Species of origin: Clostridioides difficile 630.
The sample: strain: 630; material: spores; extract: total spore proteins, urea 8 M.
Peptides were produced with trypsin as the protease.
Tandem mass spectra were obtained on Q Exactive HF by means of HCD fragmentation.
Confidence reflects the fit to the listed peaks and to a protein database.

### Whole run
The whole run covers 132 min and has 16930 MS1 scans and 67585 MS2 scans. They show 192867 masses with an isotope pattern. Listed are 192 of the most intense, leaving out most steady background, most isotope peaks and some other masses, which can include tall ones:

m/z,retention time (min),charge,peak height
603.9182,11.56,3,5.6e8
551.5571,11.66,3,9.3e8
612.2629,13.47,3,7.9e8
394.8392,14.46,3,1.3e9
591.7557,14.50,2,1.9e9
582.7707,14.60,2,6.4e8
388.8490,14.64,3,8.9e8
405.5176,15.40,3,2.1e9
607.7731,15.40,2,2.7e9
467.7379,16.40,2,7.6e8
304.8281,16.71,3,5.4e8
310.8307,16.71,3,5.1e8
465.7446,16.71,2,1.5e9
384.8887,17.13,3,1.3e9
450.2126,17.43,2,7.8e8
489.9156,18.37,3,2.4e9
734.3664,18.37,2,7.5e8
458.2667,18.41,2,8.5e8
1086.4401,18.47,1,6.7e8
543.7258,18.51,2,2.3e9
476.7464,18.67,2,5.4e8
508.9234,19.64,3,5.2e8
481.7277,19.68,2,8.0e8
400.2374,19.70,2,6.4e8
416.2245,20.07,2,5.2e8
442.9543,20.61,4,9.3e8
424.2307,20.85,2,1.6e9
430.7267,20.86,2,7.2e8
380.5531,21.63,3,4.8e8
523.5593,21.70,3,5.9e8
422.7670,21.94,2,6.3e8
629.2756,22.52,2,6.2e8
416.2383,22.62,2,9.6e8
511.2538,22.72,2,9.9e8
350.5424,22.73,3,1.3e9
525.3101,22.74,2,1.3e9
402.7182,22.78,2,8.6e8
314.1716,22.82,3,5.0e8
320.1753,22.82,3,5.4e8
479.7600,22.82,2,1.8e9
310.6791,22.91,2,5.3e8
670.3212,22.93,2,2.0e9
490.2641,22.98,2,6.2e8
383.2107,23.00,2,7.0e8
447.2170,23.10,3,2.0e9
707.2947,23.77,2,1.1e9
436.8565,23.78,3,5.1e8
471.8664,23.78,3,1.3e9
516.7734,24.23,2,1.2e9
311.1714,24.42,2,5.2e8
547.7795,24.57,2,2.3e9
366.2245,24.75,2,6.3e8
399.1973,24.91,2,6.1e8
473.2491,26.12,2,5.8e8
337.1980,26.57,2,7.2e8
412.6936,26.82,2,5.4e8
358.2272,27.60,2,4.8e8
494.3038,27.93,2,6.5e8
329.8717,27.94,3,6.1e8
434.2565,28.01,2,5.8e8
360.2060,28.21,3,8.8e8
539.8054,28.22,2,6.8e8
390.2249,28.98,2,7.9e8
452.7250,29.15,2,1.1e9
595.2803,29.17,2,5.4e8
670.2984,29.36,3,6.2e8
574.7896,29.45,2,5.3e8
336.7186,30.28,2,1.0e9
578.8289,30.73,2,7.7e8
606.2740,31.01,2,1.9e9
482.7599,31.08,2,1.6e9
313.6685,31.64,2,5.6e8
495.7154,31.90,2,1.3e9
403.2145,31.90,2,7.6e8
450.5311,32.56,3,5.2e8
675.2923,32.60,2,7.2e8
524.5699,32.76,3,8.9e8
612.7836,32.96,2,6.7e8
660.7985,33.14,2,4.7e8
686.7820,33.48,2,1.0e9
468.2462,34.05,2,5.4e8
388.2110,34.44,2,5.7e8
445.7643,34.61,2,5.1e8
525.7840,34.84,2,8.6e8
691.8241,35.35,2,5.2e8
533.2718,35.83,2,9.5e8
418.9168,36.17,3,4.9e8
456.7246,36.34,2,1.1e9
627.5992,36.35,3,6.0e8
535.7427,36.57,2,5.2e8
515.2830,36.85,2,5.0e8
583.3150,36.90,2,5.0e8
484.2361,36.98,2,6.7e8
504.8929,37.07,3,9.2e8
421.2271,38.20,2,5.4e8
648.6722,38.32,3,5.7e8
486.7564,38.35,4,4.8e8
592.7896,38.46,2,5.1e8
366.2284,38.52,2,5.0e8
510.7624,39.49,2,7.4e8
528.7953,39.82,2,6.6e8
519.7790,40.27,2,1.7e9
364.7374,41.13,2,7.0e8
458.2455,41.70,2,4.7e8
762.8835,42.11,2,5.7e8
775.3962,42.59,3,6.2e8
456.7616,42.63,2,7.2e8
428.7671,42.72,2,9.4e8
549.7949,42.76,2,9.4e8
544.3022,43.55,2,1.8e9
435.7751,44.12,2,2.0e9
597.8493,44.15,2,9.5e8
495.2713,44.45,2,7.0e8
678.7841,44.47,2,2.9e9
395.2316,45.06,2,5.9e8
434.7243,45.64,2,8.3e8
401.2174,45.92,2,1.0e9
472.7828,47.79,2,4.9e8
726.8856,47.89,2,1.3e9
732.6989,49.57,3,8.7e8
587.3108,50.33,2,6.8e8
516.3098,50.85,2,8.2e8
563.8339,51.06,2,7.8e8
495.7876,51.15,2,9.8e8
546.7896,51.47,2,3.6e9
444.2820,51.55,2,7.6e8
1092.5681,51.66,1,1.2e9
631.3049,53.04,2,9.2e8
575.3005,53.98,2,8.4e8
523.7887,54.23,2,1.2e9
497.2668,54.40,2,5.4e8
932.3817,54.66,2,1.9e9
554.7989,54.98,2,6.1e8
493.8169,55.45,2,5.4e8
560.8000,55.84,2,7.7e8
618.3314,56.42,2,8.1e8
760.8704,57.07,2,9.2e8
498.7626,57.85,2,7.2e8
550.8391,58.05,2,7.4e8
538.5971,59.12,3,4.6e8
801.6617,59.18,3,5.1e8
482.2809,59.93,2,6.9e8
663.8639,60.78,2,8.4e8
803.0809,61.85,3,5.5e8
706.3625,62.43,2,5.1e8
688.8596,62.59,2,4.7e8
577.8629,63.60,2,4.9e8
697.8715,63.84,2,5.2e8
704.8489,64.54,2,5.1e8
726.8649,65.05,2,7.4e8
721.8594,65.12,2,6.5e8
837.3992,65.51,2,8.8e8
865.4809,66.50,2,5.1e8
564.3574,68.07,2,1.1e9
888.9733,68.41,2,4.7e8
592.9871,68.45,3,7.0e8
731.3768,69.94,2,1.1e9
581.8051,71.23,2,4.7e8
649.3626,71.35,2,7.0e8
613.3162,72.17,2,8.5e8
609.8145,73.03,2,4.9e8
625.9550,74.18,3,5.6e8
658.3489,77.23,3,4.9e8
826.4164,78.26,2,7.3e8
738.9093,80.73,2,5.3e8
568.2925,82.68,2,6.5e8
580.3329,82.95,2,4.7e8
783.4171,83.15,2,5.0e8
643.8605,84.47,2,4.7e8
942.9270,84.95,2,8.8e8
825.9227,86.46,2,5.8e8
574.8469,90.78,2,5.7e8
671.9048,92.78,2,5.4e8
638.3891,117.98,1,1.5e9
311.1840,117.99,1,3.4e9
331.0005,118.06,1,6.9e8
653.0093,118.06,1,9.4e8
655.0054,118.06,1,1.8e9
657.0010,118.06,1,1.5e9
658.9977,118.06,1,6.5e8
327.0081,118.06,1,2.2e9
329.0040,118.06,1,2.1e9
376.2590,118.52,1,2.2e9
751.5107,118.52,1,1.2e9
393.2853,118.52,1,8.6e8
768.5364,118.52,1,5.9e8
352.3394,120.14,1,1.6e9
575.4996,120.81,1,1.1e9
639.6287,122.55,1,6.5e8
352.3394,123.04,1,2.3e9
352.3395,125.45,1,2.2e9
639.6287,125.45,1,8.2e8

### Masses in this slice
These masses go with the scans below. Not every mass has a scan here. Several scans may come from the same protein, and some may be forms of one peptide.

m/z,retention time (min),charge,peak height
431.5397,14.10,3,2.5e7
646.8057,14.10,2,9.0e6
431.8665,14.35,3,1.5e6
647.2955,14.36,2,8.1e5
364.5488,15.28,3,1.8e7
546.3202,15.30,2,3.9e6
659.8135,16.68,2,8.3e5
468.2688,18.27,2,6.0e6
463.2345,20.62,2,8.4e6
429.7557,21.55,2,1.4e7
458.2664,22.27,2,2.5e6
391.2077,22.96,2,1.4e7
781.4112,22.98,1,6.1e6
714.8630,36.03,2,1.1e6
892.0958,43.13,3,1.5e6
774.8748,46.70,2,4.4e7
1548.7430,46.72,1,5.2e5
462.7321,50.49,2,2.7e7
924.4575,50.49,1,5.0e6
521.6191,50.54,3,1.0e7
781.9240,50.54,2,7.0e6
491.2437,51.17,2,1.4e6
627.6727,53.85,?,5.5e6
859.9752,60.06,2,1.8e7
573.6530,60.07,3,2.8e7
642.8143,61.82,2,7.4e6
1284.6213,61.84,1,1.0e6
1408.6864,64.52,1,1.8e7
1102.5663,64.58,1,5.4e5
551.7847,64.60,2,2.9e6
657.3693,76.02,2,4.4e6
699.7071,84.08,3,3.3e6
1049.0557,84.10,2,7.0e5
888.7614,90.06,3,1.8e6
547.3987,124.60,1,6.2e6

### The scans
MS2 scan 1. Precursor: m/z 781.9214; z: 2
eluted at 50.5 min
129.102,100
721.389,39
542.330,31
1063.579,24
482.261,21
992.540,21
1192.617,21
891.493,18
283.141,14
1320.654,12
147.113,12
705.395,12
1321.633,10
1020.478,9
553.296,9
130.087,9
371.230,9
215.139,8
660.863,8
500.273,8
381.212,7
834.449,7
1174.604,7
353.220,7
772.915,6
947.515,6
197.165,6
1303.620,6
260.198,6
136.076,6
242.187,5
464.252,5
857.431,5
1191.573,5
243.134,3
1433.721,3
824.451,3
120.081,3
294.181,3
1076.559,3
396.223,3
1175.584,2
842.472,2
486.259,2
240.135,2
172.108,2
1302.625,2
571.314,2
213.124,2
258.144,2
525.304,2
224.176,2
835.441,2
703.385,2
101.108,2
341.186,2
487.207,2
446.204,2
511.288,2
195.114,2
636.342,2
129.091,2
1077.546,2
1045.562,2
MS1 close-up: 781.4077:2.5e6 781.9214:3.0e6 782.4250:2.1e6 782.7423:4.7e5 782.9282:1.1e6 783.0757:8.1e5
Peak assignments: 101.108 [immonium K] | 120.081 [immonium F] | 129.102 [y1-H2O] | 130.087 [y1-NH3] | 147.113 [y1] | 215.139 [a2] | 240.135 [internal PAA] | 243.134 [b2] | 258.144 [internal KE] | 294.181 [y2] | 353.220 [b3-H2O] | 371.230 [b3] | 381.212 [y3] | 464.252 [y4-H2O] | 482.261 [y4] | 500.273 [b4] | 553.296 [y5] | 571.314 [b5] | 660.863 [y13++] | 703.385 [y7-H2O] | 721.389 [y7] | 772.915 [precursor-H2O++] | 824.451 [b8-H2O] | 842.472 [b8] | 891.493 [y9] | 992.540 [y10] | 1045.562 [y11-H2O] | 1063.579 [y11] | 1174.604 [y12-H2O] | 1175.584 [y12-NH3] | 1192.617 [y12]
Peptide call: ELKEATGLPAATSFK, 99%
Protein: 5-aminoimidazole-4-carboxamide ribonucleotide transformylase (CD630_08410, Q18A34)
Probable second peptide in the scan: KIEDELEYPGQIK (2+), giving 242.187 [b2] | 260.198 [y2] | 486.259 [b4] | 542.330 [y5] | 705.395 [y6] | 857.431 [b7] | 947.515 [y8] | 1076.559 [y9] | 1302.625 [b11] | 1433.721 [y12]

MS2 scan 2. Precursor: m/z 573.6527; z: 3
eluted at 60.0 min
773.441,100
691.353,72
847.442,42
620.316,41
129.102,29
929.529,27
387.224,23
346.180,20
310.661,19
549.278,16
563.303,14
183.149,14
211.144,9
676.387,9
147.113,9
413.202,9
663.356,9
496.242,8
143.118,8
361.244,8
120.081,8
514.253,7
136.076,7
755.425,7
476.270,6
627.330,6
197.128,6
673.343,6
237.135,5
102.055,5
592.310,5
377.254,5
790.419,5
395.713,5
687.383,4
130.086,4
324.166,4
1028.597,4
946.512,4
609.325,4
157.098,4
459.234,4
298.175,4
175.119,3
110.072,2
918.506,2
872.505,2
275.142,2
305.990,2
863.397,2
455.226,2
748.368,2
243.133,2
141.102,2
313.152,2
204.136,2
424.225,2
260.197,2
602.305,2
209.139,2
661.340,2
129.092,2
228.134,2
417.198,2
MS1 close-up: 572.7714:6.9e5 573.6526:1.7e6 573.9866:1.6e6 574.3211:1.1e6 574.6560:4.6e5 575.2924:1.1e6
Peak assignments: 110.072 [immonium H] | 129.102 [y1-H2O] | 130.086 [y1-NH3] | 147.113 [y1] | 157.098 [internal VG] | 183.149 [internal PL-CO] | 197.128 [internal VP] | 209.139 [a2] | 211.144 [internal PL] | 228.134 [internal AVG] | 237.135 [b2] | 260.197 [y2] | 275.142 [b6++] | 298.175 [internal PLS] | 310.661 [b7++] | 313.152 [internal SPAG] | 324.166 [b3] | 346.180 [b8++] | 361.244 [y3] | 387.224 [y7++] | 395.713 [b9++] | 413.202 [internal PLSD] | 417.198 [internal LSDT] | 424.225 [b10++] | 476.270 [y4] | 514.253 [internal PLSDT] | 549.278 [b6] | 563.303 [y5] | 602.305 [b7-H2O] | 620.316 [b7] | 627.330 [internal PLSDTL] | 663.356 [a8] | 673.343 [b8-H2O] | 676.387 [y6] | 691.353 [b8] | 755.425 [y7-H2O] | 773.441 [y7] | 790.419 [b9] | 847.442 [b10] | 872.505 [y8] | 929.529 [y9] | 946.512 [b11] | 1028.597 [y10]
Peptide call: HVSPAGAAVGVPLSDTLK, 99%
Protein: 5-aminoimidazole-4-carboxamide ribonucleotide transformylase (CD630_08410, Q18A34)

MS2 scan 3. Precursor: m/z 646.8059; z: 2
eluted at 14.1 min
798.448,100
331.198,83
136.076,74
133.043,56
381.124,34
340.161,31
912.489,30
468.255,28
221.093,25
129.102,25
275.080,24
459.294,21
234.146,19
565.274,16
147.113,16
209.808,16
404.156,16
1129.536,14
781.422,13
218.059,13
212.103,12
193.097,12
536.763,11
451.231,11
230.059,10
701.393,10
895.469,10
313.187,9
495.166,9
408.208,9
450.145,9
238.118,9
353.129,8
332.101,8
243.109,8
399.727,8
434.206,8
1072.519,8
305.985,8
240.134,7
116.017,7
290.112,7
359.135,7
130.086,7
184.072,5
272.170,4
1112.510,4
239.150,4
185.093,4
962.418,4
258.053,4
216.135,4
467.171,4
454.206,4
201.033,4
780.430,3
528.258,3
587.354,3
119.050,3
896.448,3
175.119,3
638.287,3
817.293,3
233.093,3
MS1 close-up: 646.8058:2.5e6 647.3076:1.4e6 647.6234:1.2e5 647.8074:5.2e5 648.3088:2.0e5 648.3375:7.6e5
Peak assignments: 129.102 [y1-H2O] | 130.086 [y1-NH3] | 133.043 [immonium C(cam)] | 136.076 [immonium Y] | 147.113 [y1] | 185.093 [internal PS] | 193.097 [a2] | 212.103 [internal NP] | 216.135 [y2-H2O] | 218.059 [internal GC(cam)] | 221.093 [b2] | 234.146 [y2] | 243.109 [internal NQ] | 275.080 [internal C(cam)N] | 313.187 [y3-H2O] | 331.198 [y3] | 332.101 [internal GC(cam)N] | 340.161 [internal PNQ] | 353.129 [a3] | 381.124 [b3] | 399.727 [y7++] | 454.206 [internal NPNQ] | 459.294 [y4] | 467.171 [a4] | 468.255 [internal PNQK] | 495.166 [b4] | 536.763 [y9++] | 565.274 [y10++] | 587.354 [y5] | 638.287 [precursor-NH3++] | 701.393 [y6] | 780.430 [y7-H2O] | 781.422 [y7-NH3] | 798.448 [y7] | 817.293 [b7-NH3] | 895.469 [y8-NH3] | 912.489 [y8] | 962.418 [b8] | 1072.519 [y9] | 1112.510 [y10-NH3] | 1129.536 [y10]
Peptide call: YGC(cam)NPNQKPSK, 99%
Protein: 5-aminoimidazole-4-carboxamide ribonucleotide transformylase (CD630_08410, Q18A34)

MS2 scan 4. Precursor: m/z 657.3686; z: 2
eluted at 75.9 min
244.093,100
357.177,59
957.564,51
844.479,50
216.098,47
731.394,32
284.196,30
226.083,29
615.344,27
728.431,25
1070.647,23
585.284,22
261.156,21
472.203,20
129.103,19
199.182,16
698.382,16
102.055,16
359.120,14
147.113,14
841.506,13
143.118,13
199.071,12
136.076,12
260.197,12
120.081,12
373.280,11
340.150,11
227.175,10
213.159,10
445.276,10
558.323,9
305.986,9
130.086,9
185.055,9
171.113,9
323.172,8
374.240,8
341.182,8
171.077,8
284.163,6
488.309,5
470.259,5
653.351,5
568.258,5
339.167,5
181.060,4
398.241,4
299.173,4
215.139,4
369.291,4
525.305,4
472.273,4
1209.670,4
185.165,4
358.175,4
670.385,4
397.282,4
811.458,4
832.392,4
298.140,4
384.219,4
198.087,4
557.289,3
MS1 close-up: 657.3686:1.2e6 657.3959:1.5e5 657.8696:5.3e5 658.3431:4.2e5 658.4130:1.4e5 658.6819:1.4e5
Peak assignments: 102.055 [immonium E] | 129.103 [y1-H2O] | 130.086 [y1-NH3] | 147.113 [y1] | 199.182 [internal IL-CO] | 216.098 [a2] | 226.083 [b2-H2O] | 227.175 [internal IL] | 244.093 [b2] | 260.197 [y2] | 339.167 [b3-H2O] | 340.150 [b3-NH3] | 357.177 [b3] | 359.120 [internal NED] | 373.280 [y3] | 470.259 [b4] | 472.203 [internal INED] | 488.309 [y4] | 731.394 [y6] | 844.479 [y7] | 957.564 [y8] | 1070.647 [y9]
Peptide call: NEILINEDLLK, 99%
Protein: 5-aminoimidazole-4-carboxamide ribonucleotide transformylase (CD630_08410, Q18A34)

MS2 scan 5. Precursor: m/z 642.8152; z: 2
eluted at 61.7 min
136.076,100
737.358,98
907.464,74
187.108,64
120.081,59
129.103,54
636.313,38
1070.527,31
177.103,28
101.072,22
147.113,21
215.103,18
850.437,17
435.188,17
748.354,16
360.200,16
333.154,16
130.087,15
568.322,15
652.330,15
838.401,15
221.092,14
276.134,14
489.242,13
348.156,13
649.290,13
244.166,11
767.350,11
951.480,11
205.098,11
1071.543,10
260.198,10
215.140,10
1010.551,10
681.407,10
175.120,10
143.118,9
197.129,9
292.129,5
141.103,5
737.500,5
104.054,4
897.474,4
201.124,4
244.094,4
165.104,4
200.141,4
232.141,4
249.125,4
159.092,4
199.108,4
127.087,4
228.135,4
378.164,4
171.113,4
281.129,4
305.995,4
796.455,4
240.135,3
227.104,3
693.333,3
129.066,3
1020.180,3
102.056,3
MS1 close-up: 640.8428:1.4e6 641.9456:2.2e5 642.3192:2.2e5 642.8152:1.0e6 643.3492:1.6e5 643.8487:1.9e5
Peak assignments: 101.072 [immonium Q] | 102.056 [immonium E] | 120.081 [immonium F] | 136.076 [immonium Y] | 143.118 [internal GI-CO] | 171.113 [internal GI] | 175.120 [y1] | 187.108 [a2] | 197.129 [internal IT-H2O] | 215.103 [b2] | 215.140 [internal IT] | 221.092 [internal YG] | 232.141 [y2] | 249.125 [internal TF] | 360.200 [y3] | 378.164 [b3] | 435.188 [b4] | 489.242 [y4] | 636.313 [y5] | 737.358 [y6] | 850.437 [y7] | 907.464 [y8] | 1070.527 [y9]
Peptide call: DVYGITFEQGR, 99%
Protein: 5-aminoimidazole-4-carboxamide ribonucleotide transformylase (CD630_08410, Q18A34)

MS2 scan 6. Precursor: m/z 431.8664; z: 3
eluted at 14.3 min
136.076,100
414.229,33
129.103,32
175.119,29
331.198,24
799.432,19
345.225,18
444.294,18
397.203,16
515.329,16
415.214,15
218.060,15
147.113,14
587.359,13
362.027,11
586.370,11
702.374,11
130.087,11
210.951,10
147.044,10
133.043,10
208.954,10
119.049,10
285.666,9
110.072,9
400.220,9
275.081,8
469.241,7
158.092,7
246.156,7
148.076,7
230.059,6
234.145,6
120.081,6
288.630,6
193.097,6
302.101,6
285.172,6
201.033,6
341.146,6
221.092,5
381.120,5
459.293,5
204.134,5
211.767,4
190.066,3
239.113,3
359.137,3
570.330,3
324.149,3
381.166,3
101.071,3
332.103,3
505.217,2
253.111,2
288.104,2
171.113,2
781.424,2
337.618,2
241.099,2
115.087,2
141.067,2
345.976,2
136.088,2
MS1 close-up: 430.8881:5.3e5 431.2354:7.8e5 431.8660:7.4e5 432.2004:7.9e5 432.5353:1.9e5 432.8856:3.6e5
Against scan 3, the neutral mass is about 0.98 Da heavier. The peaks in common include that scan's b2, b3, y1, y2, y3 and y4. Shifted by that mass, divided by the ion's charge: scan 3's y6 to 702.374, y7 to 799.432, y7++ to 400.220.
Peak assignments: 101.071 [immonium Q] | 129.103 [y1-H2O] | 130.087 [y1-NH3] | 133.043 [immonium C(cam)] | 136.076 [immonium Y] | 147.113 [y1] | 193.097 [a2] | 221.092 [b2] | 234.145 [y2] | 285.172 [y5-H2O++] | 285.666 [y5-NH3++] | 331.198 [y3] | 332.103 [internal GC(cam)N] | 341.146 [internal PN(deam)Q] | 381.120 [b3] | 400.220 [y7++] | 459.293 [y4] | 469.241 [internal PN(deam)QK] | 570.330 [y5-NH3] | 702.374 [y6] | 781.424 [y7-H2O] | 799.432 [y7]
Peptide call: YGC(cam)NPN(deam)QKPSK, 95%
Protein: 5-aminoimidazole-4-carboxamide ribonucleotide transformylase (CD630_08410, Q18A34)

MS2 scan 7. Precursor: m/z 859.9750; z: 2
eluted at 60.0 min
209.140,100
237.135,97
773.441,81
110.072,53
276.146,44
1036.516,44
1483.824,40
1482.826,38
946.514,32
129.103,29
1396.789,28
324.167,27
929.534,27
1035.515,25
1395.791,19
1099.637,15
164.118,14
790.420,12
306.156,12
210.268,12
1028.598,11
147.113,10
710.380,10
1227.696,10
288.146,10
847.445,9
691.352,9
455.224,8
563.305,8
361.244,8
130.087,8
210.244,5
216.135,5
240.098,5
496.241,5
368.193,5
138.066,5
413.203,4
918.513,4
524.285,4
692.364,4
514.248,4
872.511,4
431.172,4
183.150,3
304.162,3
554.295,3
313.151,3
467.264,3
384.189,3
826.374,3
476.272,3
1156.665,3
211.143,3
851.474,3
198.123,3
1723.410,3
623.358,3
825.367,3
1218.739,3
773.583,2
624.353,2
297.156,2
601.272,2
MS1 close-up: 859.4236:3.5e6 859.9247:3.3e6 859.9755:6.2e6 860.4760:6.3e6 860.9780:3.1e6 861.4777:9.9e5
Same neutral mass as scan 2, in a different charge state and at about the same time. Shared peaks include scan 2's y1, y3, y4, y5, y7, y8, y9 and y10.
Peak assignments: 110.072 [immonium H] | 129.103 [y1-H2O] | 130.087 [y1-NH3] | 147.113 [y1] | 183.150 [internal PL-CO] | 209.140 [a2] | 211.143 [internal PL] | 237.135 [b2] | 297.156 [internal PAGA] | 306.156 [b3-H2O] | 313.151 [internal SPAG] | 324.167 [b3] | 361.244 [y3] | 368.193 [internal PAGAA] | 413.203 [internal PLSD] | 467.264 [internal PAGAAV] | 476.272 [y4] | 514.248 [internal PLSDT] | 563.305 [y5] | 691.352 [b8] | 773.441 [y7] | 790.420 [b9] | 847.445 [b10] | 851.474 [precursor-NH3++] | 872.511 [y8] | 918.513 [a11] | 929.534 [y9] | 946.514 [b11] | 1028.598 [y10] | 1099.637 [y11] | 1227.696 [y13] | 1395.791 [y15] | 1396.789 [y15 iso1] | 1482.826 [y16] | 1483.824 [y16 iso1]
Peptide call: HVSPAGAAVGVPLSDTLK, 99%
Protein: 5-aminoimidazole-4-carboxamide ribonucleotide transformylase (CD630_08410, Q18A34)

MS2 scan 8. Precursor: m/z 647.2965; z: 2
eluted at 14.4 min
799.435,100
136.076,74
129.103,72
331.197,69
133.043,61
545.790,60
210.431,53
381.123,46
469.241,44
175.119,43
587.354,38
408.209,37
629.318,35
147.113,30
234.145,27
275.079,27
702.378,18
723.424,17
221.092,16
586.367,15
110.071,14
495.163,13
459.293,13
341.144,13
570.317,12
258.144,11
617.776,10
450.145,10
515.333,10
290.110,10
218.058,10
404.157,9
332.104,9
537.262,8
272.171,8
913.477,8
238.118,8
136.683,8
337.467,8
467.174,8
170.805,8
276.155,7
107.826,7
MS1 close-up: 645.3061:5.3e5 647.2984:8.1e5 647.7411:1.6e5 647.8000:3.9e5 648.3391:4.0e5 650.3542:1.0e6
Same neutral mass as scan 6, at another charge and at about the same time. Recurring here: scan 6's b2, b3, y1, y2, y3, y4, y6 and y7.
Peak assignments: 129.103 [y1-H2O] | 133.043 [immonium C(cam)] | 136.076 [immonium Y] | 147.113 [y1] | 218.058 [internal GC(cam)] | 221.092 [b2] | 234.145 [y2] | 275.079 [internal C(cam)N] | 331.197 [y3] | 332.104 [internal GC(cam)N] | 341.144 [internal PN(deam)Q] | 381.123 [b3] | 459.293 [y4] | 467.174 [a4] | 469.241 [internal PN(deam)QK] | 495.163 [b4] | 537.262 [y9++] | 570.317 [y5-NH3] | 587.354 [y5] | 702.378 [y6] | 799.435 [y7] | 913.477 [y8]
Peptide call: YGC(cam)NPN(deam)QKPSK, 95%
Protein: 5-aminoimidazole-4-carboxamide ribonucleotide transformylase (CD630_08410, Q18A34)

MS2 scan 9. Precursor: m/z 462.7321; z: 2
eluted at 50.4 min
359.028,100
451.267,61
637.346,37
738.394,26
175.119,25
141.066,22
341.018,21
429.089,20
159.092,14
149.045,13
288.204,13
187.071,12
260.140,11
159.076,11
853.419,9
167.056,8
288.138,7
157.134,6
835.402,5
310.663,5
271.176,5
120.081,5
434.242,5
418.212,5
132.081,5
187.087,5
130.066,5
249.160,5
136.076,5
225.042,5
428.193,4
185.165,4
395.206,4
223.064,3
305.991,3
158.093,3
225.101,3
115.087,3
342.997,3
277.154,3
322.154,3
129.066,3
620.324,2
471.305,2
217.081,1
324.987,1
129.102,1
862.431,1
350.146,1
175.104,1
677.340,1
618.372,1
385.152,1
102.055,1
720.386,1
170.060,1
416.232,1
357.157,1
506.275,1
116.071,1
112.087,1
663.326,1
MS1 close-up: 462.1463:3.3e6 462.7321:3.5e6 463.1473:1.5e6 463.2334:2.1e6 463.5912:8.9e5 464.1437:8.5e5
Peak assignments: 112.087 [immonium R-NH3] | 136.076 [immonium Y] | 158.093 [y1-NH3] | 159.076 [a2] | 159.092 [immonium W] | 175.119 [y1] | 187.071 [b2] | 217.081 [internal DT] | 249.160 [internal YL-CO] | 271.176 [y2-NH3] | 277.154 [internal YL] | 288.204 [y2] | 310.663 [y4-NH3++] | 418.212 [y6-H2O++] | 434.242 [y3-NH3] | 451.267 [y3] | 620.324 [y4-NH3] | 637.346 [y4] | 720.386 [y5-H2O] | 738.394 [y5] | 853.419 [y6]
Peptide call: ADTWYLR, 99%
Protein: 5-aminoimidazole-4-carboxamide ribonucleotide transformylase (CD630_08410, Q18A34)

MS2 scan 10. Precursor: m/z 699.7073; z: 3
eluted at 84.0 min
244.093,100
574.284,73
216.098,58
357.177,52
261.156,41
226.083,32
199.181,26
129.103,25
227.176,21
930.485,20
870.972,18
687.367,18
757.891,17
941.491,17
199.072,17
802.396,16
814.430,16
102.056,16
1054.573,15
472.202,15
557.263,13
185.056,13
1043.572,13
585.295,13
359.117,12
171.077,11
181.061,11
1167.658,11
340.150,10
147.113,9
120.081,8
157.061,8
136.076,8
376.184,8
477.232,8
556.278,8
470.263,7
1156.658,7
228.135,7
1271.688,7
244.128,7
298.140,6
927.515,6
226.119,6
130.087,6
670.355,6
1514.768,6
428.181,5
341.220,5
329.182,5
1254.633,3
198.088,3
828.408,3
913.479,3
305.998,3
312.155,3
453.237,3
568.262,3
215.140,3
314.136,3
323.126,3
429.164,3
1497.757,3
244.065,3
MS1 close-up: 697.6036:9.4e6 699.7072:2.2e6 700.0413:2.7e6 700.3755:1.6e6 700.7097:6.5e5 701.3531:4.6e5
Against scan 4, the neutral mass is about 783.38 Da heavier. The peaks in common include that scan's b2, b3, b4 and y1. Shifted by that mass: scan 4's y2 to 1043.572 (y9 here), y3 to 1156.658 (y10 here), y4 to 1271.688 (y11 here), y6 to 1514.768 (y13 here).
Peak assignments: 102.056 [immonium E] | 129.103 [y1-H2O] | 130.087 [y1-NH3] | 147.113 [y1] | 199.181 [internal IL-CO] | 216.098 [a2] | 226.083 [b2-H2O] | 227.176 [internal IL] | 228.135 [internal IN] | 244.093 [b2] | 244.128 [y2-NH3] | 261.156 [y2] | 314.136 [internal PTD] | 329.182 [a3] | 340.150 [b3-NH3] | 341.220 [internal LIN] | 357.177 [b3] | 359.117 [internal NED] | 376.184 [y3] | 428.181 [internal PTDN] | 453.237 [b4-NH3] | 470.263 [b4] | 472.202 [internal INED] | 477.232 [y4] | 556.278 [y5-H2O] | 557.263 [y5-NH3] | 574.284 [y5] | 687.367 [y6] | 757.891 [y13++] | 802.396 [y7] | 814.430 [y14++] | 870.972 [y15++] | 927.515 [y16++] | 930.485 [y8] | 1043.572 [y9] | 1156.658 [y10] | 1271.688 [y11] | 1497.757 [y13-NH3] | 1514.768 [y13]
Peptide call: NEILINEDLLKDIPTDNK, 99%
Protein: 5-aminoimidazole-4-carboxamide ribonucleotide transformylase (CD630_08410, Q18A34)

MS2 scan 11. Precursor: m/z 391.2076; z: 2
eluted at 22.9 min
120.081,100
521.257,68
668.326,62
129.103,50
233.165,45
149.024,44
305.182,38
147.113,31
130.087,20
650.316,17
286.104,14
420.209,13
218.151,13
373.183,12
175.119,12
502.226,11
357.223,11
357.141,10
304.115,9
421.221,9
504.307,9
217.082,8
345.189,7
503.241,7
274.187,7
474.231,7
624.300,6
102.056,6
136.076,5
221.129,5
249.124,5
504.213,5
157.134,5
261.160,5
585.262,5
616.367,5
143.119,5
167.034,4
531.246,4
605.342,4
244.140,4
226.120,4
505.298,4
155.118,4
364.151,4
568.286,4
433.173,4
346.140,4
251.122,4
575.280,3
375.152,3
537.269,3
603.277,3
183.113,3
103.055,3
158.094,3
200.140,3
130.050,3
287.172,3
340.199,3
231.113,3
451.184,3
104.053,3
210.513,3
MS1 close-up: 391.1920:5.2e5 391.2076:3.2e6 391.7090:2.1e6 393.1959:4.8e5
Peak assignments: 120.081 [immonium F] | 129.103 [y1-H2O] | 130.087 [y1-NH3] | 147.113 [y1] | 200.140 [y2-H2O] | 217.082 [internal TD] | 218.151 [y2] | 221.129 [internal FT-CO] | 231.113 [internal FT-H2O] | 233.165 [a2] | 249.124 [internal FT] | 261.160 [b2] | 286.104 [internal TDS-H2O] | 287.172 [y3-H2O] | 304.115 [internal TDS] | 305.182 [y3] | 346.140 [internal FTD-H2O] | 364.151 [internal FTD] | 375.152 [internal TDSA] | 420.209 [y4] | 451.184 [internal FTDS] | 521.257 [y5] | 650.316 [y6-H2O] | 668.326 [y6]
Peptide call: IFTDSAK, 99%
Protein: 5-aminoimidazole-4-carboxamide ribonucleotide transformylase (CD630_08410, Q18A34)

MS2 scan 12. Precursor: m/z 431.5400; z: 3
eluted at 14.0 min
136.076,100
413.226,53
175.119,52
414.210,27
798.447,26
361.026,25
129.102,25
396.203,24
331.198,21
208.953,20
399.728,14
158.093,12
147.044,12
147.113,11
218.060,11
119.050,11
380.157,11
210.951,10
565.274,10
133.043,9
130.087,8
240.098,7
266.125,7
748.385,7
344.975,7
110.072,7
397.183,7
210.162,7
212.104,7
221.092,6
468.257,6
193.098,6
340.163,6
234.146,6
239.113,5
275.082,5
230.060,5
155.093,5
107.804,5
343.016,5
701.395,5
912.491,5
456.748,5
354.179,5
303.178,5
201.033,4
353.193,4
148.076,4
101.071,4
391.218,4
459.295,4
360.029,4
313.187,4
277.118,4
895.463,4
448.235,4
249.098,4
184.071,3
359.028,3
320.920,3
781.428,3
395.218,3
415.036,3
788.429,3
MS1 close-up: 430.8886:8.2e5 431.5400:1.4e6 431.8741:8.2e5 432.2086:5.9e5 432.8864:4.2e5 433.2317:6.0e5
The same neutral mass as scan 3, at another charge and at about the same time. Shared peaks include scan 3's y2, y3, y4, y6, y7, y7++, y8 and y10++.
Peak assignments: 101.071 [immonium Q] | 129.102 [y1-H2O] | 130.087 [y1-NH3] | 133.043 [immonium C(cam)] | 136.076 [immonium Y] | 147.113 [y1] | 193.098 [a2] | 221.092 [b2] | 234.146 [y2] | 313.187 [y3-H2O] | 331.198 [y3] | 340.163 [internal PNQ] | 391.218 [y7-NH3++] | 399.728 [y7++] | 448.235 [y8-NH3++] | 456.748 [y8++] | 459.295 [y4] | 468.257 [internal PNQK] | 565.274 [y10++] | 701.395 [y6] | 781.428 [y7-NH3] | 798.447 [y7] | 895.463 [y8-NH3] | 912.491 [y8]
Peptide call: YGC(cam)NPNQKPSK, 99%
Protein: 5-aminoimidazole-4-carboxamide ribonucleotide transformylase (CD630_08410, Q18A34)

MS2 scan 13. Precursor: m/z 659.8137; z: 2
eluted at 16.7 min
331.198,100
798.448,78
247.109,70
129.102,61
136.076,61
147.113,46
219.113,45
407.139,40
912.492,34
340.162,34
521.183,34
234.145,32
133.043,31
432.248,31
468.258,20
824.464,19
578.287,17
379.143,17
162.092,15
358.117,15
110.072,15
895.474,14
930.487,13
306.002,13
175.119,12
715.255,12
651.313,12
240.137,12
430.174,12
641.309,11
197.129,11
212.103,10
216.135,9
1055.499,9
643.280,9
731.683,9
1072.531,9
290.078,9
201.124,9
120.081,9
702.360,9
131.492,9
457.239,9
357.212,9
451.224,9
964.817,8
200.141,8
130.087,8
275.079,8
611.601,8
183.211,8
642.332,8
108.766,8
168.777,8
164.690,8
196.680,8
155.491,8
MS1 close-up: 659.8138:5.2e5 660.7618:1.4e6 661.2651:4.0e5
Against scan 12, this peptide measures about 26.01 Da heavier. Recurring here: scan 12's y1, y2, y3, y7 and y8. Shifted by that mass: scan 12's b2 to 247.109.
Peak assignments: 129.102 [y1-H2O] | 130.087 [y1-NH3] | 133.043 [immonium C(cam)] | 136.076 [immonium Y] | 147.113 [y1] | 162.092 [a1] | 212.103 [internal NP] | 216.135 [y2-H2O] | 219.113 [a2] | 234.145 [y2] | 247.109 [b2] | 275.079 [internal C(cam)N] | 331.198 [y3] | 340.162 [internal PNQ] | 379.143 [a3] | 407.139 [b3] | 468.258 [internal PNQK] | 521.183 [b4] | 715.255 [b6-NH3] | 798.448 [y7] | 895.474 [y8-NH3] | 912.492 [y8] | 1055.499 [y9-NH3] | 1072.531 [y9]
Peptide call: (+26)-YGC(cam)NPNQKPSK, 85%
Protein: 5-aminoimidazole-4-carboxamide ribonucleotide transformylase (CD630_08410, Q18A34)

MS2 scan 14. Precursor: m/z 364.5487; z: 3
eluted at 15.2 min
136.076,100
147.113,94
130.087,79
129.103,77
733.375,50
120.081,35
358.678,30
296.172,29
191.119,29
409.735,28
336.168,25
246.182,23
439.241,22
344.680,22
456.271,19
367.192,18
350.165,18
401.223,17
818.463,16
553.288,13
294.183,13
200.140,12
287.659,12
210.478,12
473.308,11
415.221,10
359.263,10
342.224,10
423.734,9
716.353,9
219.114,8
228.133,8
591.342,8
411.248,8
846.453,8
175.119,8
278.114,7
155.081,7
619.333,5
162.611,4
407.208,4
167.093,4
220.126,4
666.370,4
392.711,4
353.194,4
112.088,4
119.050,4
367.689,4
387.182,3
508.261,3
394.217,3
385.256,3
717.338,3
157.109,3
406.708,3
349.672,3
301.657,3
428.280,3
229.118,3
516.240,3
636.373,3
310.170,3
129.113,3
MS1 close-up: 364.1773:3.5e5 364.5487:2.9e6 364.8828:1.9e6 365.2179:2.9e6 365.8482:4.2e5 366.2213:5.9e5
Peak assignments: 112.088 [immonium R-NH3] | 129.103 [y1-H2O] | 129.113 [a1] | 130.087 [y1-NH3] | 136.076 [immonium Y] | 147.113 [y1] | 162.611 [b3-H2O++] | 200.140 [internal NI-CO] | 220.126 [b4-NH3++] | 228.133 [internal NI] | 246.182 [y2] | 278.114 [internal NY] | 301.657 [b5-NH3++] | 310.170 [b5++] | 342.224 [b3] | 358.678 [b6-NH3++] | 359.263 [y3] | 367.192 [b6++] | 415.221 [b7-NH3++] | 423.734 [b7++] | 439.241 [b4-NH3] | 456.271 [b4] | 473.308 [y4] | 591.342 [a5] | 619.333 [b5] | 636.373 [y5] | 716.353 [b6-NH3] | 733.375 [b6] | 818.463 [a7] | 846.453 [b7]
Peptide call: RKGNYNIVK, 99%
Protein: 5-aminoimidazole-4-carboxamide ribonucleotide transformylase (CD630_08410, Q18A34)

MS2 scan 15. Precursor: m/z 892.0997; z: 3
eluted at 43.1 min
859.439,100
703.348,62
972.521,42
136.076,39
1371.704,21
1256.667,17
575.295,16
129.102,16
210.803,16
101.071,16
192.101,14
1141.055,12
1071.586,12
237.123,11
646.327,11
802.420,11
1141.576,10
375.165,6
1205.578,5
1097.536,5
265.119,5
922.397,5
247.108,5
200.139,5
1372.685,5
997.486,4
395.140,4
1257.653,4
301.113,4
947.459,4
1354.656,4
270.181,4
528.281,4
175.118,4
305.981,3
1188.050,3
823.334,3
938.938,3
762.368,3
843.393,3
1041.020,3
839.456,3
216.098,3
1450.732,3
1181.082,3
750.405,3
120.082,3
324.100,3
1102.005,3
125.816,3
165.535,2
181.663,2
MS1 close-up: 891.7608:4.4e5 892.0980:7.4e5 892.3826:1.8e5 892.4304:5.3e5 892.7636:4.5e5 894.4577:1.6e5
Peak assignments: 101.071 [immonium Q] | 136.076 [immonium Y] | 175.118 [y1] | 200.139 [internal AK] | 216.098 [internal QS] | 237.123 [a2] | 247.108 [b2-H2O] | 265.119 [b2] | 270.181 [internal VIG] | 301.113 [internal DGQ] | 324.100 [internal C(cam)Y] | 375.165 [b3-H2O] | 395.140 [internal C(cam)YA] | 575.295 [y5] | 646.327 [y6] | 703.348 [y7] | 750.405 [y15++] | 802.420 [y8] | 859.439 [y9] | 938.938 [y18-NH3++] | 947.459 [y18++] | 972.521 [y10] | 1071.586 [y11] | 1097.536 [y21++] | 1141.055 [y22++] | 1256.667 [y13] | 1354.656 [y14-NH3] | 1371.704 [y14]
Peptide call: YTQSNSVC(cam)YAKDGQVIGVGAGQQSR picked at isotope +1, 99%
Protein: 5-aminoimidazole-4-carboxamide ribonucleotide transformylase (CD630_08410, Q18A34)

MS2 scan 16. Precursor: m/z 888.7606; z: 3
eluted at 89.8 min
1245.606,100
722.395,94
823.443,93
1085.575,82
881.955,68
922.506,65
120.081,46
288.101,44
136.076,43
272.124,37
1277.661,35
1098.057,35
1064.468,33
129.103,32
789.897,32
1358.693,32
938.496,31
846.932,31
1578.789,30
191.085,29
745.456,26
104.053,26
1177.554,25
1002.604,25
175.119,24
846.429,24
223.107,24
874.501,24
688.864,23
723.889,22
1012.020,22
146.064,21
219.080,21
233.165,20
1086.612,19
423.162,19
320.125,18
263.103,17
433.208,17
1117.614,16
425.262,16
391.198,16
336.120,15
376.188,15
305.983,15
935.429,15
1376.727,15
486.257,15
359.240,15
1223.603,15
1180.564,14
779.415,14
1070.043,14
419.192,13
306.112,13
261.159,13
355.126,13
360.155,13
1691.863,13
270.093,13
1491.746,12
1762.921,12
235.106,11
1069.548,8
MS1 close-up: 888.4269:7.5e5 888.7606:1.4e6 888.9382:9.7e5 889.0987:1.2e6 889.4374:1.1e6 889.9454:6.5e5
Peak assignments: 104.053 [immonium M] | 120.081 [immonium F] | 136.076 [immonium Y] | 175.119 [y1] | 191.085 [a2] | 219.080 [b2] | 233.165 [internal FI-CO] | 235.106 [internal DF-CO] | 261.159 [internal FI] | 263.103 [internal DF] | 288.101 [b3-H2O] | 306.112 [b3] | 320.125 [internal GDF] | 336.120 [internal YGD] | 359.240 [y3] | 376.188 [internal DFI] | 433.208 [internal GDFI] | 688.864 [y12++] | 745.456 [y7] | 789.897 [y14++] | 846.429 [y15++] | 846.932 [y15++ iso1] | 874.501 [y8] | 881.955 [y16++] | 938.496 [y17++] | 1002.604 [y9] | 1012.020 [y18++] | 1069.548 [y19++] | 1070.043 [y19++ iso1] | 1098.057 [y20++] | 1117.614 [y10] | 1277.661 [y11] | 1376.727 [y12] | 1491.746 [y13] | 1578.789 [y14] | 1691.863 [y15] | 1762.921 [y16]
Peptide call: MSSYGDFIALSDVC(cam)DKETATIIAR picked at isotope +1, 99%
Protein: 5-aminoimidazole-4-carboxamide ribonucleotide transformylase (CD630_08410, Q18A34)

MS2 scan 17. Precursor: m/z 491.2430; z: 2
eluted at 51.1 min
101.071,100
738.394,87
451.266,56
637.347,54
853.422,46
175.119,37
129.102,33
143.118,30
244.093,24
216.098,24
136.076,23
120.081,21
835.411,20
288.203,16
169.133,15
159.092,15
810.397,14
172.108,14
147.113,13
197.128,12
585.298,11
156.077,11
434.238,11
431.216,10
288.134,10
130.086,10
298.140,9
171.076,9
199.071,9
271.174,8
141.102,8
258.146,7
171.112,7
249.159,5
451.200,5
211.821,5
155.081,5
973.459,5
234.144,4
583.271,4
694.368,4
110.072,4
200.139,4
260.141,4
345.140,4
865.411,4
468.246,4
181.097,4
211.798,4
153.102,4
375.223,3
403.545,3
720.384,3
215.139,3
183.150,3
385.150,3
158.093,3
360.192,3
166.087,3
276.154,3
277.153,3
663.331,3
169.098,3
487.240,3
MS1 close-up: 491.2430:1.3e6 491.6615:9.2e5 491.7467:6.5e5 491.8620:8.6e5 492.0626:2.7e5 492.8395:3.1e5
Relative to scan 9, this peptide measures about 57.02 Da heavier. Recurring here: that scan's y1, y2, y3, y4, y5 and y6. Shifted by that mass: scan 9's b2 to 244.093.
Peak assignments: 101.071 [a1] | 136.076 [immonium Y] | 158.093 [y1-NH3] | 159.092 [immonium W] | 175.119 [y1] | 216.098 [a2] | 244.093 [b2] | 249.159 [internal YL-CO] | 260.141 [internal TW-CO] | 271.174 [y2-NH3] | 277.153 [internal YL] | 288.134 [internal TW] | 288.203 [y2] | 345.140 [b3] | 434.238 [y3-NH3] | 451.200 [internal TWY] | 451.266 [y3] | 637.347 [y4] | 720.384 [y5-H2O] | 738.394 [y5] | 835.411 [y6-H2O] | 853.422 [y6]
Peptide call: (cam)-ADTWYLR, 85%
Protein: 5-aminoimidazole-4-carboxamide ribonucleotide transformylase (CD630_08410, Q18A34)

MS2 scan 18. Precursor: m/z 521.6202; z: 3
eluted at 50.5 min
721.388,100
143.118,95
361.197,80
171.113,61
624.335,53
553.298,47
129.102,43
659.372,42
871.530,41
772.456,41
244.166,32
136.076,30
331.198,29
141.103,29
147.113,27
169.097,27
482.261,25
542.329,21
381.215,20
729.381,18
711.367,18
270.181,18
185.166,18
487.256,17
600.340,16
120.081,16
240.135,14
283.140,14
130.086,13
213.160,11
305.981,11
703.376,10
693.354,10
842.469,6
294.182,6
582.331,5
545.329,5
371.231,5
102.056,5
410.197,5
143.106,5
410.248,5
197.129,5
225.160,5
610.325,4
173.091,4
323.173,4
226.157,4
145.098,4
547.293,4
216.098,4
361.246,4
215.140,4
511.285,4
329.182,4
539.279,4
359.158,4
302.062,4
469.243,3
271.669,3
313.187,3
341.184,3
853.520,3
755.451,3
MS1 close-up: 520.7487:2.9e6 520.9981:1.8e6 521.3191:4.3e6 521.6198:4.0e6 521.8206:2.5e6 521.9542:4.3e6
Same neutral mass as scan 1, in a different charge state and at about the same time. Recurring here: scan 1's b3, b8, y1, y2, y3, y4, y5 and y7.
Peak assignments: 102.056 [a1] | 120.081 [immonium F] | 129.102 [y1-H2O] | 130.086 [y1-NH3] | 147.113 [y1] | 215.140 [a2] | 240.135 [internal PAA] | 294.182 [y2] | 329.182 [internal KEA] | 341.184 [internal PAAT] | 359.158 [internal EATG] | 361.197 [y7++] | 371.231 [b3] | 381.215 [y3] | 482.261 [y4] | 553.298 [y5] | 624.335 [y6] | 703.376 [y7-H2O] | 711.367 [b7-H2O] | 721.388 [y7] | 729.381 [b7] | 842.469 [b8]
Peptide call: ELKEATGLPAATSFK, 99%
Protein: 5-aminoimidazole-4-carboxamide ribonucleotide transformylase (CD630_08410, Q18A34)

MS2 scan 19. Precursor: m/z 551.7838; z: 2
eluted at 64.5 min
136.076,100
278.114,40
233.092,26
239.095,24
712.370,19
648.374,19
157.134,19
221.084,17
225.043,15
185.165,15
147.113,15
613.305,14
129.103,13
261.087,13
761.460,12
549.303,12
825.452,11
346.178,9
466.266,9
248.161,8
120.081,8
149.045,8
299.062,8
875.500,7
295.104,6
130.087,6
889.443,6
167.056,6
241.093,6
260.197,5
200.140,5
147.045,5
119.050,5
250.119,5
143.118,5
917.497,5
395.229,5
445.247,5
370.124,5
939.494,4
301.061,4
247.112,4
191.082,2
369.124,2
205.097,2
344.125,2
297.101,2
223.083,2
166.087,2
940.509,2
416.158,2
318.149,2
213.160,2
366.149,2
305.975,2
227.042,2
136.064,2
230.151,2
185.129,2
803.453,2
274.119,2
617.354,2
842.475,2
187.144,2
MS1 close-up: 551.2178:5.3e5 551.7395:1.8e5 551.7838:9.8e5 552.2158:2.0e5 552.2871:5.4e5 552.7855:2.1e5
Peak assignments: 120.081 [immonium F] | 129.103 [y1-H2O] | 130.087 [y1-NH3] | 136.076 [immonium Y] | 147.113 [y1] | 185.165 [internal IV-CO] | 213.160 [internal IV] | 230.151 [y2-H2O] | 247.112 [internal VM(ox)] | 248.161 [y2] | 250.119 [a2] | 261.087 [b2-NH3] | 278.114 [b2] | 318.149 [internal VM(ox)A] | 366.149 [internal M(ox)AF] | 395.229 [y3] | 466.266 [y4] | 549.303 [y5-CH4SO] | 613.305 [y5] | 648.374 [y6-CH4SO] | 712.370 [y6] | 761.460 [y7-CH4SO] | 825.452 [y7] | 875.500 [y8-CH4SO] | 939.494 [y8]
Peptide call: YNIVM(ox)AFTK, 99%
Protein: 5-aminoimidazole-4-carboxamide ribonucleotide transformylase (CD630_08410, Q18A34)

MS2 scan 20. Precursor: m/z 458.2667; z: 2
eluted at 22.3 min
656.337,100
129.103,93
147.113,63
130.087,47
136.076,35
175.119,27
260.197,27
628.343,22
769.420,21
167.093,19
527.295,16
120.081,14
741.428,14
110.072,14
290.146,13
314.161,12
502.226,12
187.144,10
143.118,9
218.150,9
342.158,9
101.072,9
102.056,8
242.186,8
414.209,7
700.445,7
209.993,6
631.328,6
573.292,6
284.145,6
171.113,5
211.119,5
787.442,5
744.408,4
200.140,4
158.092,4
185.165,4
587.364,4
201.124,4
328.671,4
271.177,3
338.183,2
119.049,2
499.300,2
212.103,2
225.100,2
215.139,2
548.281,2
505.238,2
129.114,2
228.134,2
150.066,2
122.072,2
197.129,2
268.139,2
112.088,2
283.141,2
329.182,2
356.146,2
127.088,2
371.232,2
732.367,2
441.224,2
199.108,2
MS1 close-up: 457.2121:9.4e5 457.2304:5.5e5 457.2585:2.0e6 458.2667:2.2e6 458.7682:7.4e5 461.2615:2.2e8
Peak assignments: 101.072 [a1] | 102.056 [immonium E] | 112.088 [immonium R-NH3] | 129.103 [y1-H2O] | 129.114 [immonium R] | 130.087 [y1-NH3] | 147.113 [y1] | 242.186 [y2-H2O] | 260.197 [y2] | 268.139 [b2-NH3] | 328.671 [b5++] | 371.232 [y3-H2O] | 414.209 [b3] | 499.300 [a4] | 527.295 [b4] | 628.343 [a5] | 656.337 [b5] | 741.428 [a6] | 769.420 [b6]
Peptide call: (cam)-ARELELK, 15% or ARE(cam)LELK, 10%
Protein: 5-aminoimidazole-4-carboxamide ribonucleotide transformylase (CD630_08410, Q18A34), if the peptide is right

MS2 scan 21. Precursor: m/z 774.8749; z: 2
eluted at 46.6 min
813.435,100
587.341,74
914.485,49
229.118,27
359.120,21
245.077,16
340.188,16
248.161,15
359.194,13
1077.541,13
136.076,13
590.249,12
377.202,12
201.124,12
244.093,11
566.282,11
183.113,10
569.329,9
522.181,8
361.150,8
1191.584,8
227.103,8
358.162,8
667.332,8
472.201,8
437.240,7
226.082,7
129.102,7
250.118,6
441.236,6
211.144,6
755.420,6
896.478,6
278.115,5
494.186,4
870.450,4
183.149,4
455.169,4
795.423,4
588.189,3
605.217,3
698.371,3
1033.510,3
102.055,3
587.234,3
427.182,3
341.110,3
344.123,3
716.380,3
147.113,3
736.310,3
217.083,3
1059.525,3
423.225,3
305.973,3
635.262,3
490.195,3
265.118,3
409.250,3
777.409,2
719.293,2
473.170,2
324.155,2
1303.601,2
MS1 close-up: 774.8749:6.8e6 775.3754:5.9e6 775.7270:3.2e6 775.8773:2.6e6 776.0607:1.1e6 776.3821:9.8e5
Peak assignments: 102.055 [immonium E] | 129.102 [y1-H2O] | 136.076 [immonium Y] | 147.113 [y1] | 183.149 [internal PI-CO] | 201.124 [a2] | 211.144 [internal PI] | 217.083 [internal DE-CO] | 226.082 [internal EN-H2O] | 227.103 [internal PE] | 229.118 [b2] | 244.093 [internal EN] | 245.077 [internal DE] | 248.161 [y2] | 250.118 [internal NY-CO] | 265.118 [internal YT] | 278.115 [internal NY] | 324.155 [internal PEP] | 340.188 [internal EPI] | 341.110 [internal DEN-H2O] | 358.162 [b3] | 359.120 [internal DEN] | 359.194 [y3-H2O] | 377.202 [y3] | 437.240 [internal PEPI] | 441.236 [internal PIET] | 455.169 [b4-NH3] | 472.201 [b4] | 522.181 [internal DENY] | 566.282 [internal PEPIE] | 569.329 [y5-H2O] | 587.341 [y5] | 635.262 [b5] | 667.332 [internal PEPIET] | 698.371 [y6-H2O] | 716.380 [y6] | 719.293 [b6-NH3] | 736.310 [b6] | 795.423 [y7-H2O] | 813.435 [y7] | 896.478 [y8-H2O] | 914.485 [y8] | 1059.525 [y9-H2O] | 1077.541 [y9] | 1191.584 [y10] | 1303.601 [y11-NH3]
Peptide call: IDENYTPEPIETK, 99%
Protein: 5-aminoimidazole-4-carboxamide ribonucleotide transformylase (CD630_08410, Q18A34)

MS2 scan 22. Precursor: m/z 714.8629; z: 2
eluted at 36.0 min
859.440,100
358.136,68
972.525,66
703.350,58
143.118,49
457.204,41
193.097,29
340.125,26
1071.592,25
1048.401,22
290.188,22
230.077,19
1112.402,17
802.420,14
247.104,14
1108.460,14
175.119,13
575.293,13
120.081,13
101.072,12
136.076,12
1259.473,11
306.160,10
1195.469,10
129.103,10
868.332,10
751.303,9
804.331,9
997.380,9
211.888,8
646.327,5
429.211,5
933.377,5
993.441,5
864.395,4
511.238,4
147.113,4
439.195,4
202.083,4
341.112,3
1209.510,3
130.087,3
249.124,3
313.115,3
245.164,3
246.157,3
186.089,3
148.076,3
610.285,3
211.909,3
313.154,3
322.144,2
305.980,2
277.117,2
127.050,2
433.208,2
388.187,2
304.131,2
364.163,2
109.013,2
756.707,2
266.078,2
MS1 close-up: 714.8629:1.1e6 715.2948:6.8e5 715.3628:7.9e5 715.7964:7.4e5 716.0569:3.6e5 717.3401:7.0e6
Peak assignments: 101.072 [immonium Q] | 175.119 [y1] | 186.089 [internal GQ] | 202.083 [a2] | 230.077 [b2] | 340.125 [b3-H2O] | 341.112 [b3-NH3] | 358.136 [b3] | 429.211 [a4] | 439.195 [b4-H2O] | 457.204 [b4] | 575.293 [y5] | 610.285 [b6-NH3] | 646.327 [y6] | 703.350 [y7] | 802.420 [y8] | 859.440 [y9] | 972.525 [y10] | 1071.592 [y11]
Peptide call: (cam)-DGQVIGVGAGQQSR, 45% or D(cam)GQVIGVGAGQQSR, 20%
Protein: 5-aminoimidazole-4-carboxamide ribonucleotide transformylase (CD630_08410, Q18A34), if the peptide is right

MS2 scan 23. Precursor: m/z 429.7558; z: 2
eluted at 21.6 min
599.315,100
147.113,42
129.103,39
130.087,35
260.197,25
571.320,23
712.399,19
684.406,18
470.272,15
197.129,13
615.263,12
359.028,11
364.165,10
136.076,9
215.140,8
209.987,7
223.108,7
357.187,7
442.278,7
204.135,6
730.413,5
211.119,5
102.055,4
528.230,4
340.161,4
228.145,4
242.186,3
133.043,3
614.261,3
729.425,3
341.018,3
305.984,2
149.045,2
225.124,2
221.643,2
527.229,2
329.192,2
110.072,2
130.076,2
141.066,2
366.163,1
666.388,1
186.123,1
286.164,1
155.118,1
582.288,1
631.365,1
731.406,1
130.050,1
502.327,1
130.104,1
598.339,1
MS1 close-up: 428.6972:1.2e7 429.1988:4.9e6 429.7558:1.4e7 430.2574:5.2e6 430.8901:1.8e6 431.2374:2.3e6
Peak assignments: 102.055 [immonium E] | 129.103 [y1-H2O] | 130.087 [y1-NH3] | 147.113 [y1] | 211.119 [b2-NH3] | 228.145 [b2] | 242.186 [y2-H2O] | 260.197 [y2] | 329.192 [a3] | 340.161 [b3-NH3] | 357.187 [b3] | 442.278 [a4] | 470.272 [b4] | 502.327 [y4] | 571.320 [a5] | 582.288 [b5-NH3] | 599.315 [b5] | 631.365 [y5] | 684.406 [a6] | 712.399 [b6]
Peptide call: ARELELK, 98%
Protein: 5-aminoimidazole-4-carboxamide ribonucleotide transformylase (CD630_08410, Q18A34)

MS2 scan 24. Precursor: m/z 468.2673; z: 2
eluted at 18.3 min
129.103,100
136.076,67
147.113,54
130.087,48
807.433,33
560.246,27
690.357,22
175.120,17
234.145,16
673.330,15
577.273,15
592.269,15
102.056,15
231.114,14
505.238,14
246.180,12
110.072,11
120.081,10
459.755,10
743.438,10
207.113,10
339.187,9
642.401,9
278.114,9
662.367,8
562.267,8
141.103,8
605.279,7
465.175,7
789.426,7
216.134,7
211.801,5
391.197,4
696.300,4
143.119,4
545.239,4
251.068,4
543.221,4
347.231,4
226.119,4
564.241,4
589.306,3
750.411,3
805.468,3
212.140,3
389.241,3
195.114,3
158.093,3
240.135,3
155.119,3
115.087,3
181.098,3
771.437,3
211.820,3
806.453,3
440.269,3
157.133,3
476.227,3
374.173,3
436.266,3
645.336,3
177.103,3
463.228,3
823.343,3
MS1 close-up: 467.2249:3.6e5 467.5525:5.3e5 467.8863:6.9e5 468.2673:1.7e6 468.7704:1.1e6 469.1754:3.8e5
Relative to scan 14, this peptide measures about 156.10 Da lighter. Recurring here: scan 14's y1 and y2. Moved by the same mass: scan 14's b5 to 463.228 (b4 here), b6 to 577.273 (b5 here), b7 to 690.357 (b6 here).
Peak assignments: 129.103 [y1-H2O] | 130.087 [y1-NH3] | 136.076 [immonium Y] | 147.113 [y1] | 246.180 [y2] | 278.114 [internal NY] | 391.197 [internal YNI] | 459.755 [precursor-NH3++] | 463.228 [b4] | 505.238 [internal NYNI] | 560.246 [b5-NH3] | 577.273 [b5] | 673.330 [b6-NH3] | 690.357 [b6] | 750.411 [y6] | 789.426 [b7] | 807.433 [y7]
Peptide call: KGNYNIVK, 99%
Protein: 5-aminoimidazole-4-carboxamide ribonucleotide transformylase (CD630_08410, Q18A34)

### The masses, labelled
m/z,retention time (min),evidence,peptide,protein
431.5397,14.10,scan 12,YGC(cam)NPNQKPSK,5-aminoimidazole-4-carboxamide ribonucleotide transformylase (Q18A34)
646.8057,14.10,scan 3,YGC(cam)NPNQKPSK,5-aminoimidazole-4-carboxamide ribonucleotide transformylase (Q18A34)
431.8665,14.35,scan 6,YGC(cam)NPN(deam)QKPSK,5-aminoimidazole-4-carboxamide ribonucleotide transformylase (Q18A34)
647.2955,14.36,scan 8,YGC(cam)NPN(deam)QKPSK,5-aminoimidazole-4-carboxamide ribonucleotide transformylase (Q18A34)
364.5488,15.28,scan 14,RKGNYNIVK,5-aminoimidazole-4-carboxamide ribonucleotide transformylase (Q18A34)
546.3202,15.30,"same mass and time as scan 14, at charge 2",RKGNYNIVK,5-aminoimidazole-4-carboxamide ribonucleotide transformylase (Q18A34)
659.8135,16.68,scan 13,(+26)-YGC(cam)NPNQKPSK,5-aminoimidazole-4-carboxamide ribonucleotide transformylase (Q18A34)
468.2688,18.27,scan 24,KGNYNIVK,5-aminoimidazole-4-carboxamide ribonucleotide transformylase (Q18A34)
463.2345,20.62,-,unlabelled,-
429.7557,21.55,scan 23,ARELELK,5-aminoimidazole-4-carboxamide ribonucleotide transformylase (Q18A34)
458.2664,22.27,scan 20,(cam)-ARELELK (only a guess),"5-aminoimidazole-4-carboxamide ribonucleotide transformylase (Q18A34), if the peptide is right"
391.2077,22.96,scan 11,IFTDSAK,5-aminoimidazole-4-carboxamide ribonucleotide transformylase (Q18A34)
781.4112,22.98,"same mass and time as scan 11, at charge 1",IFTDSAK,5-aminoimidazole-4-carboxamide ribonucleotide transformylase (Q18A34)
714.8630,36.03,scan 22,(cam)-DGQVIGVGAGQQSR (only a guess),"5-aminoimidazole-4-carboxamide ribonucleotide transformylase (Q18A34), if the peptide is right"
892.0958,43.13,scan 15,YTQSNSVC(cam)YAKDGQVIGVGAGQQSR picked at isotope +1,5-aminoimidazole-4-carboxamide ribonucleotide transformylase (Q18A34)
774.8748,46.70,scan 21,IDENYTPEPIETK,5-aminoimidazole-4-carboxamide ribonucleotide transformylase (Q18A34)
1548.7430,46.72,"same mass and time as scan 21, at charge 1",IDENYTPEPIETK,5-aminoimidazole-4-carboxamide ribonucleotide transformylase (Q18A34)
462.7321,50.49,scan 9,ADTWYLR,5-aminoimidazole-4-carboxamide ribonucleotide transformylase (Q18A34)
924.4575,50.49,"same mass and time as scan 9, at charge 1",ADTWYLR,5-aminoimidazole-4-carboxamide ribonucleotide transformylase (Q18A34)
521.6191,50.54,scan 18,ELKEATGLPAATSFK,5-aminoimidazole-4-carboxamide ribonucleotide transformylase (Q18A34)
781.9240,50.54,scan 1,ELKEATGLPAATSFK,5-aminoimidazole-4-carboxamide ribonucleotide transformylase (Q18A34)
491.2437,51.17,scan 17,(cam)-ADTWYLR,5-aminoimidazole-4-carboxamide ribonucleotide transformylase (Q18A34)
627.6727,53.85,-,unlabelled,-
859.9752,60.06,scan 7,HVSPAGAAVGVPLSDTLK,5-aminoimidazole-4-carboxamide ribonucleotide transformylase (Q18A34)
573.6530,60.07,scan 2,HVSPAGAAVGVPLSDTLK,5-aminoimidazole-4-carboxamide ribonucleotide transformylase (Q18A34)
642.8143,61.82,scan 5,DVYGITFEQGR,5-aminoimidazole-4-carboxamide ribonucleotide transformylase (Q18A34)
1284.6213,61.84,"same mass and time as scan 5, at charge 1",DVYGITFEQGR,5-aminoimidazole-4-carboxamide ribonucleotide transformylase (Q18A34)
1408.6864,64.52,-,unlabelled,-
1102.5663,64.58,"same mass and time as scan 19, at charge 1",YNIVM(ox)AFTK,5-aminoimidazole-4-carboxamide ribonucleotide transformylase (Q18A34)
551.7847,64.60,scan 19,YNIVM(ox)AFTK,5-aminoimidazole-4-carboxamide ribonucleotide transformylase (Q18A34)
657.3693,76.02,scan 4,NEILINEDLLK,5-aminoimidazole-4-carboxamide ribonucleotide transformylase (Q18A34)
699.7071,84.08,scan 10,NEILINEDLLKDIPTDNK,5-aminoimidazole-4-carboxamide ribonucleotide transformylase (Q18A34)
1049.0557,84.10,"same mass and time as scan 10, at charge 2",NEILINEDLLKDIPTDNK,5-aminoimidazole-4-carboxamide ribonucleotide transformylase (Q18A34)
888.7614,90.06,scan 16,MSSYGDFIALSDVC(cam)DKETATIIAR picked at isotope +1,5-aminoimidazole-4-carboxamide ribonucleotide transformylase (Q18A34)
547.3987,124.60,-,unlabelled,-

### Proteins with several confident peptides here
- Scans 1, 2, 3, 4, 5, 6, 7, 8, 9, 10, 11, 12, 13, 14, 15, 16, 17, 18, 19, 21, 23 and 24: 15 peptides of 5-aminoimidazole-4-carboxamide ribonucleotide transformylase (CD630_08410, Q18A34). These scans cover residues 2-19, 53-85, 111-134, 157-214, 226-250, 261-267 and 377-385 of its 391 residues. Scans 20 and 22 may belong here too.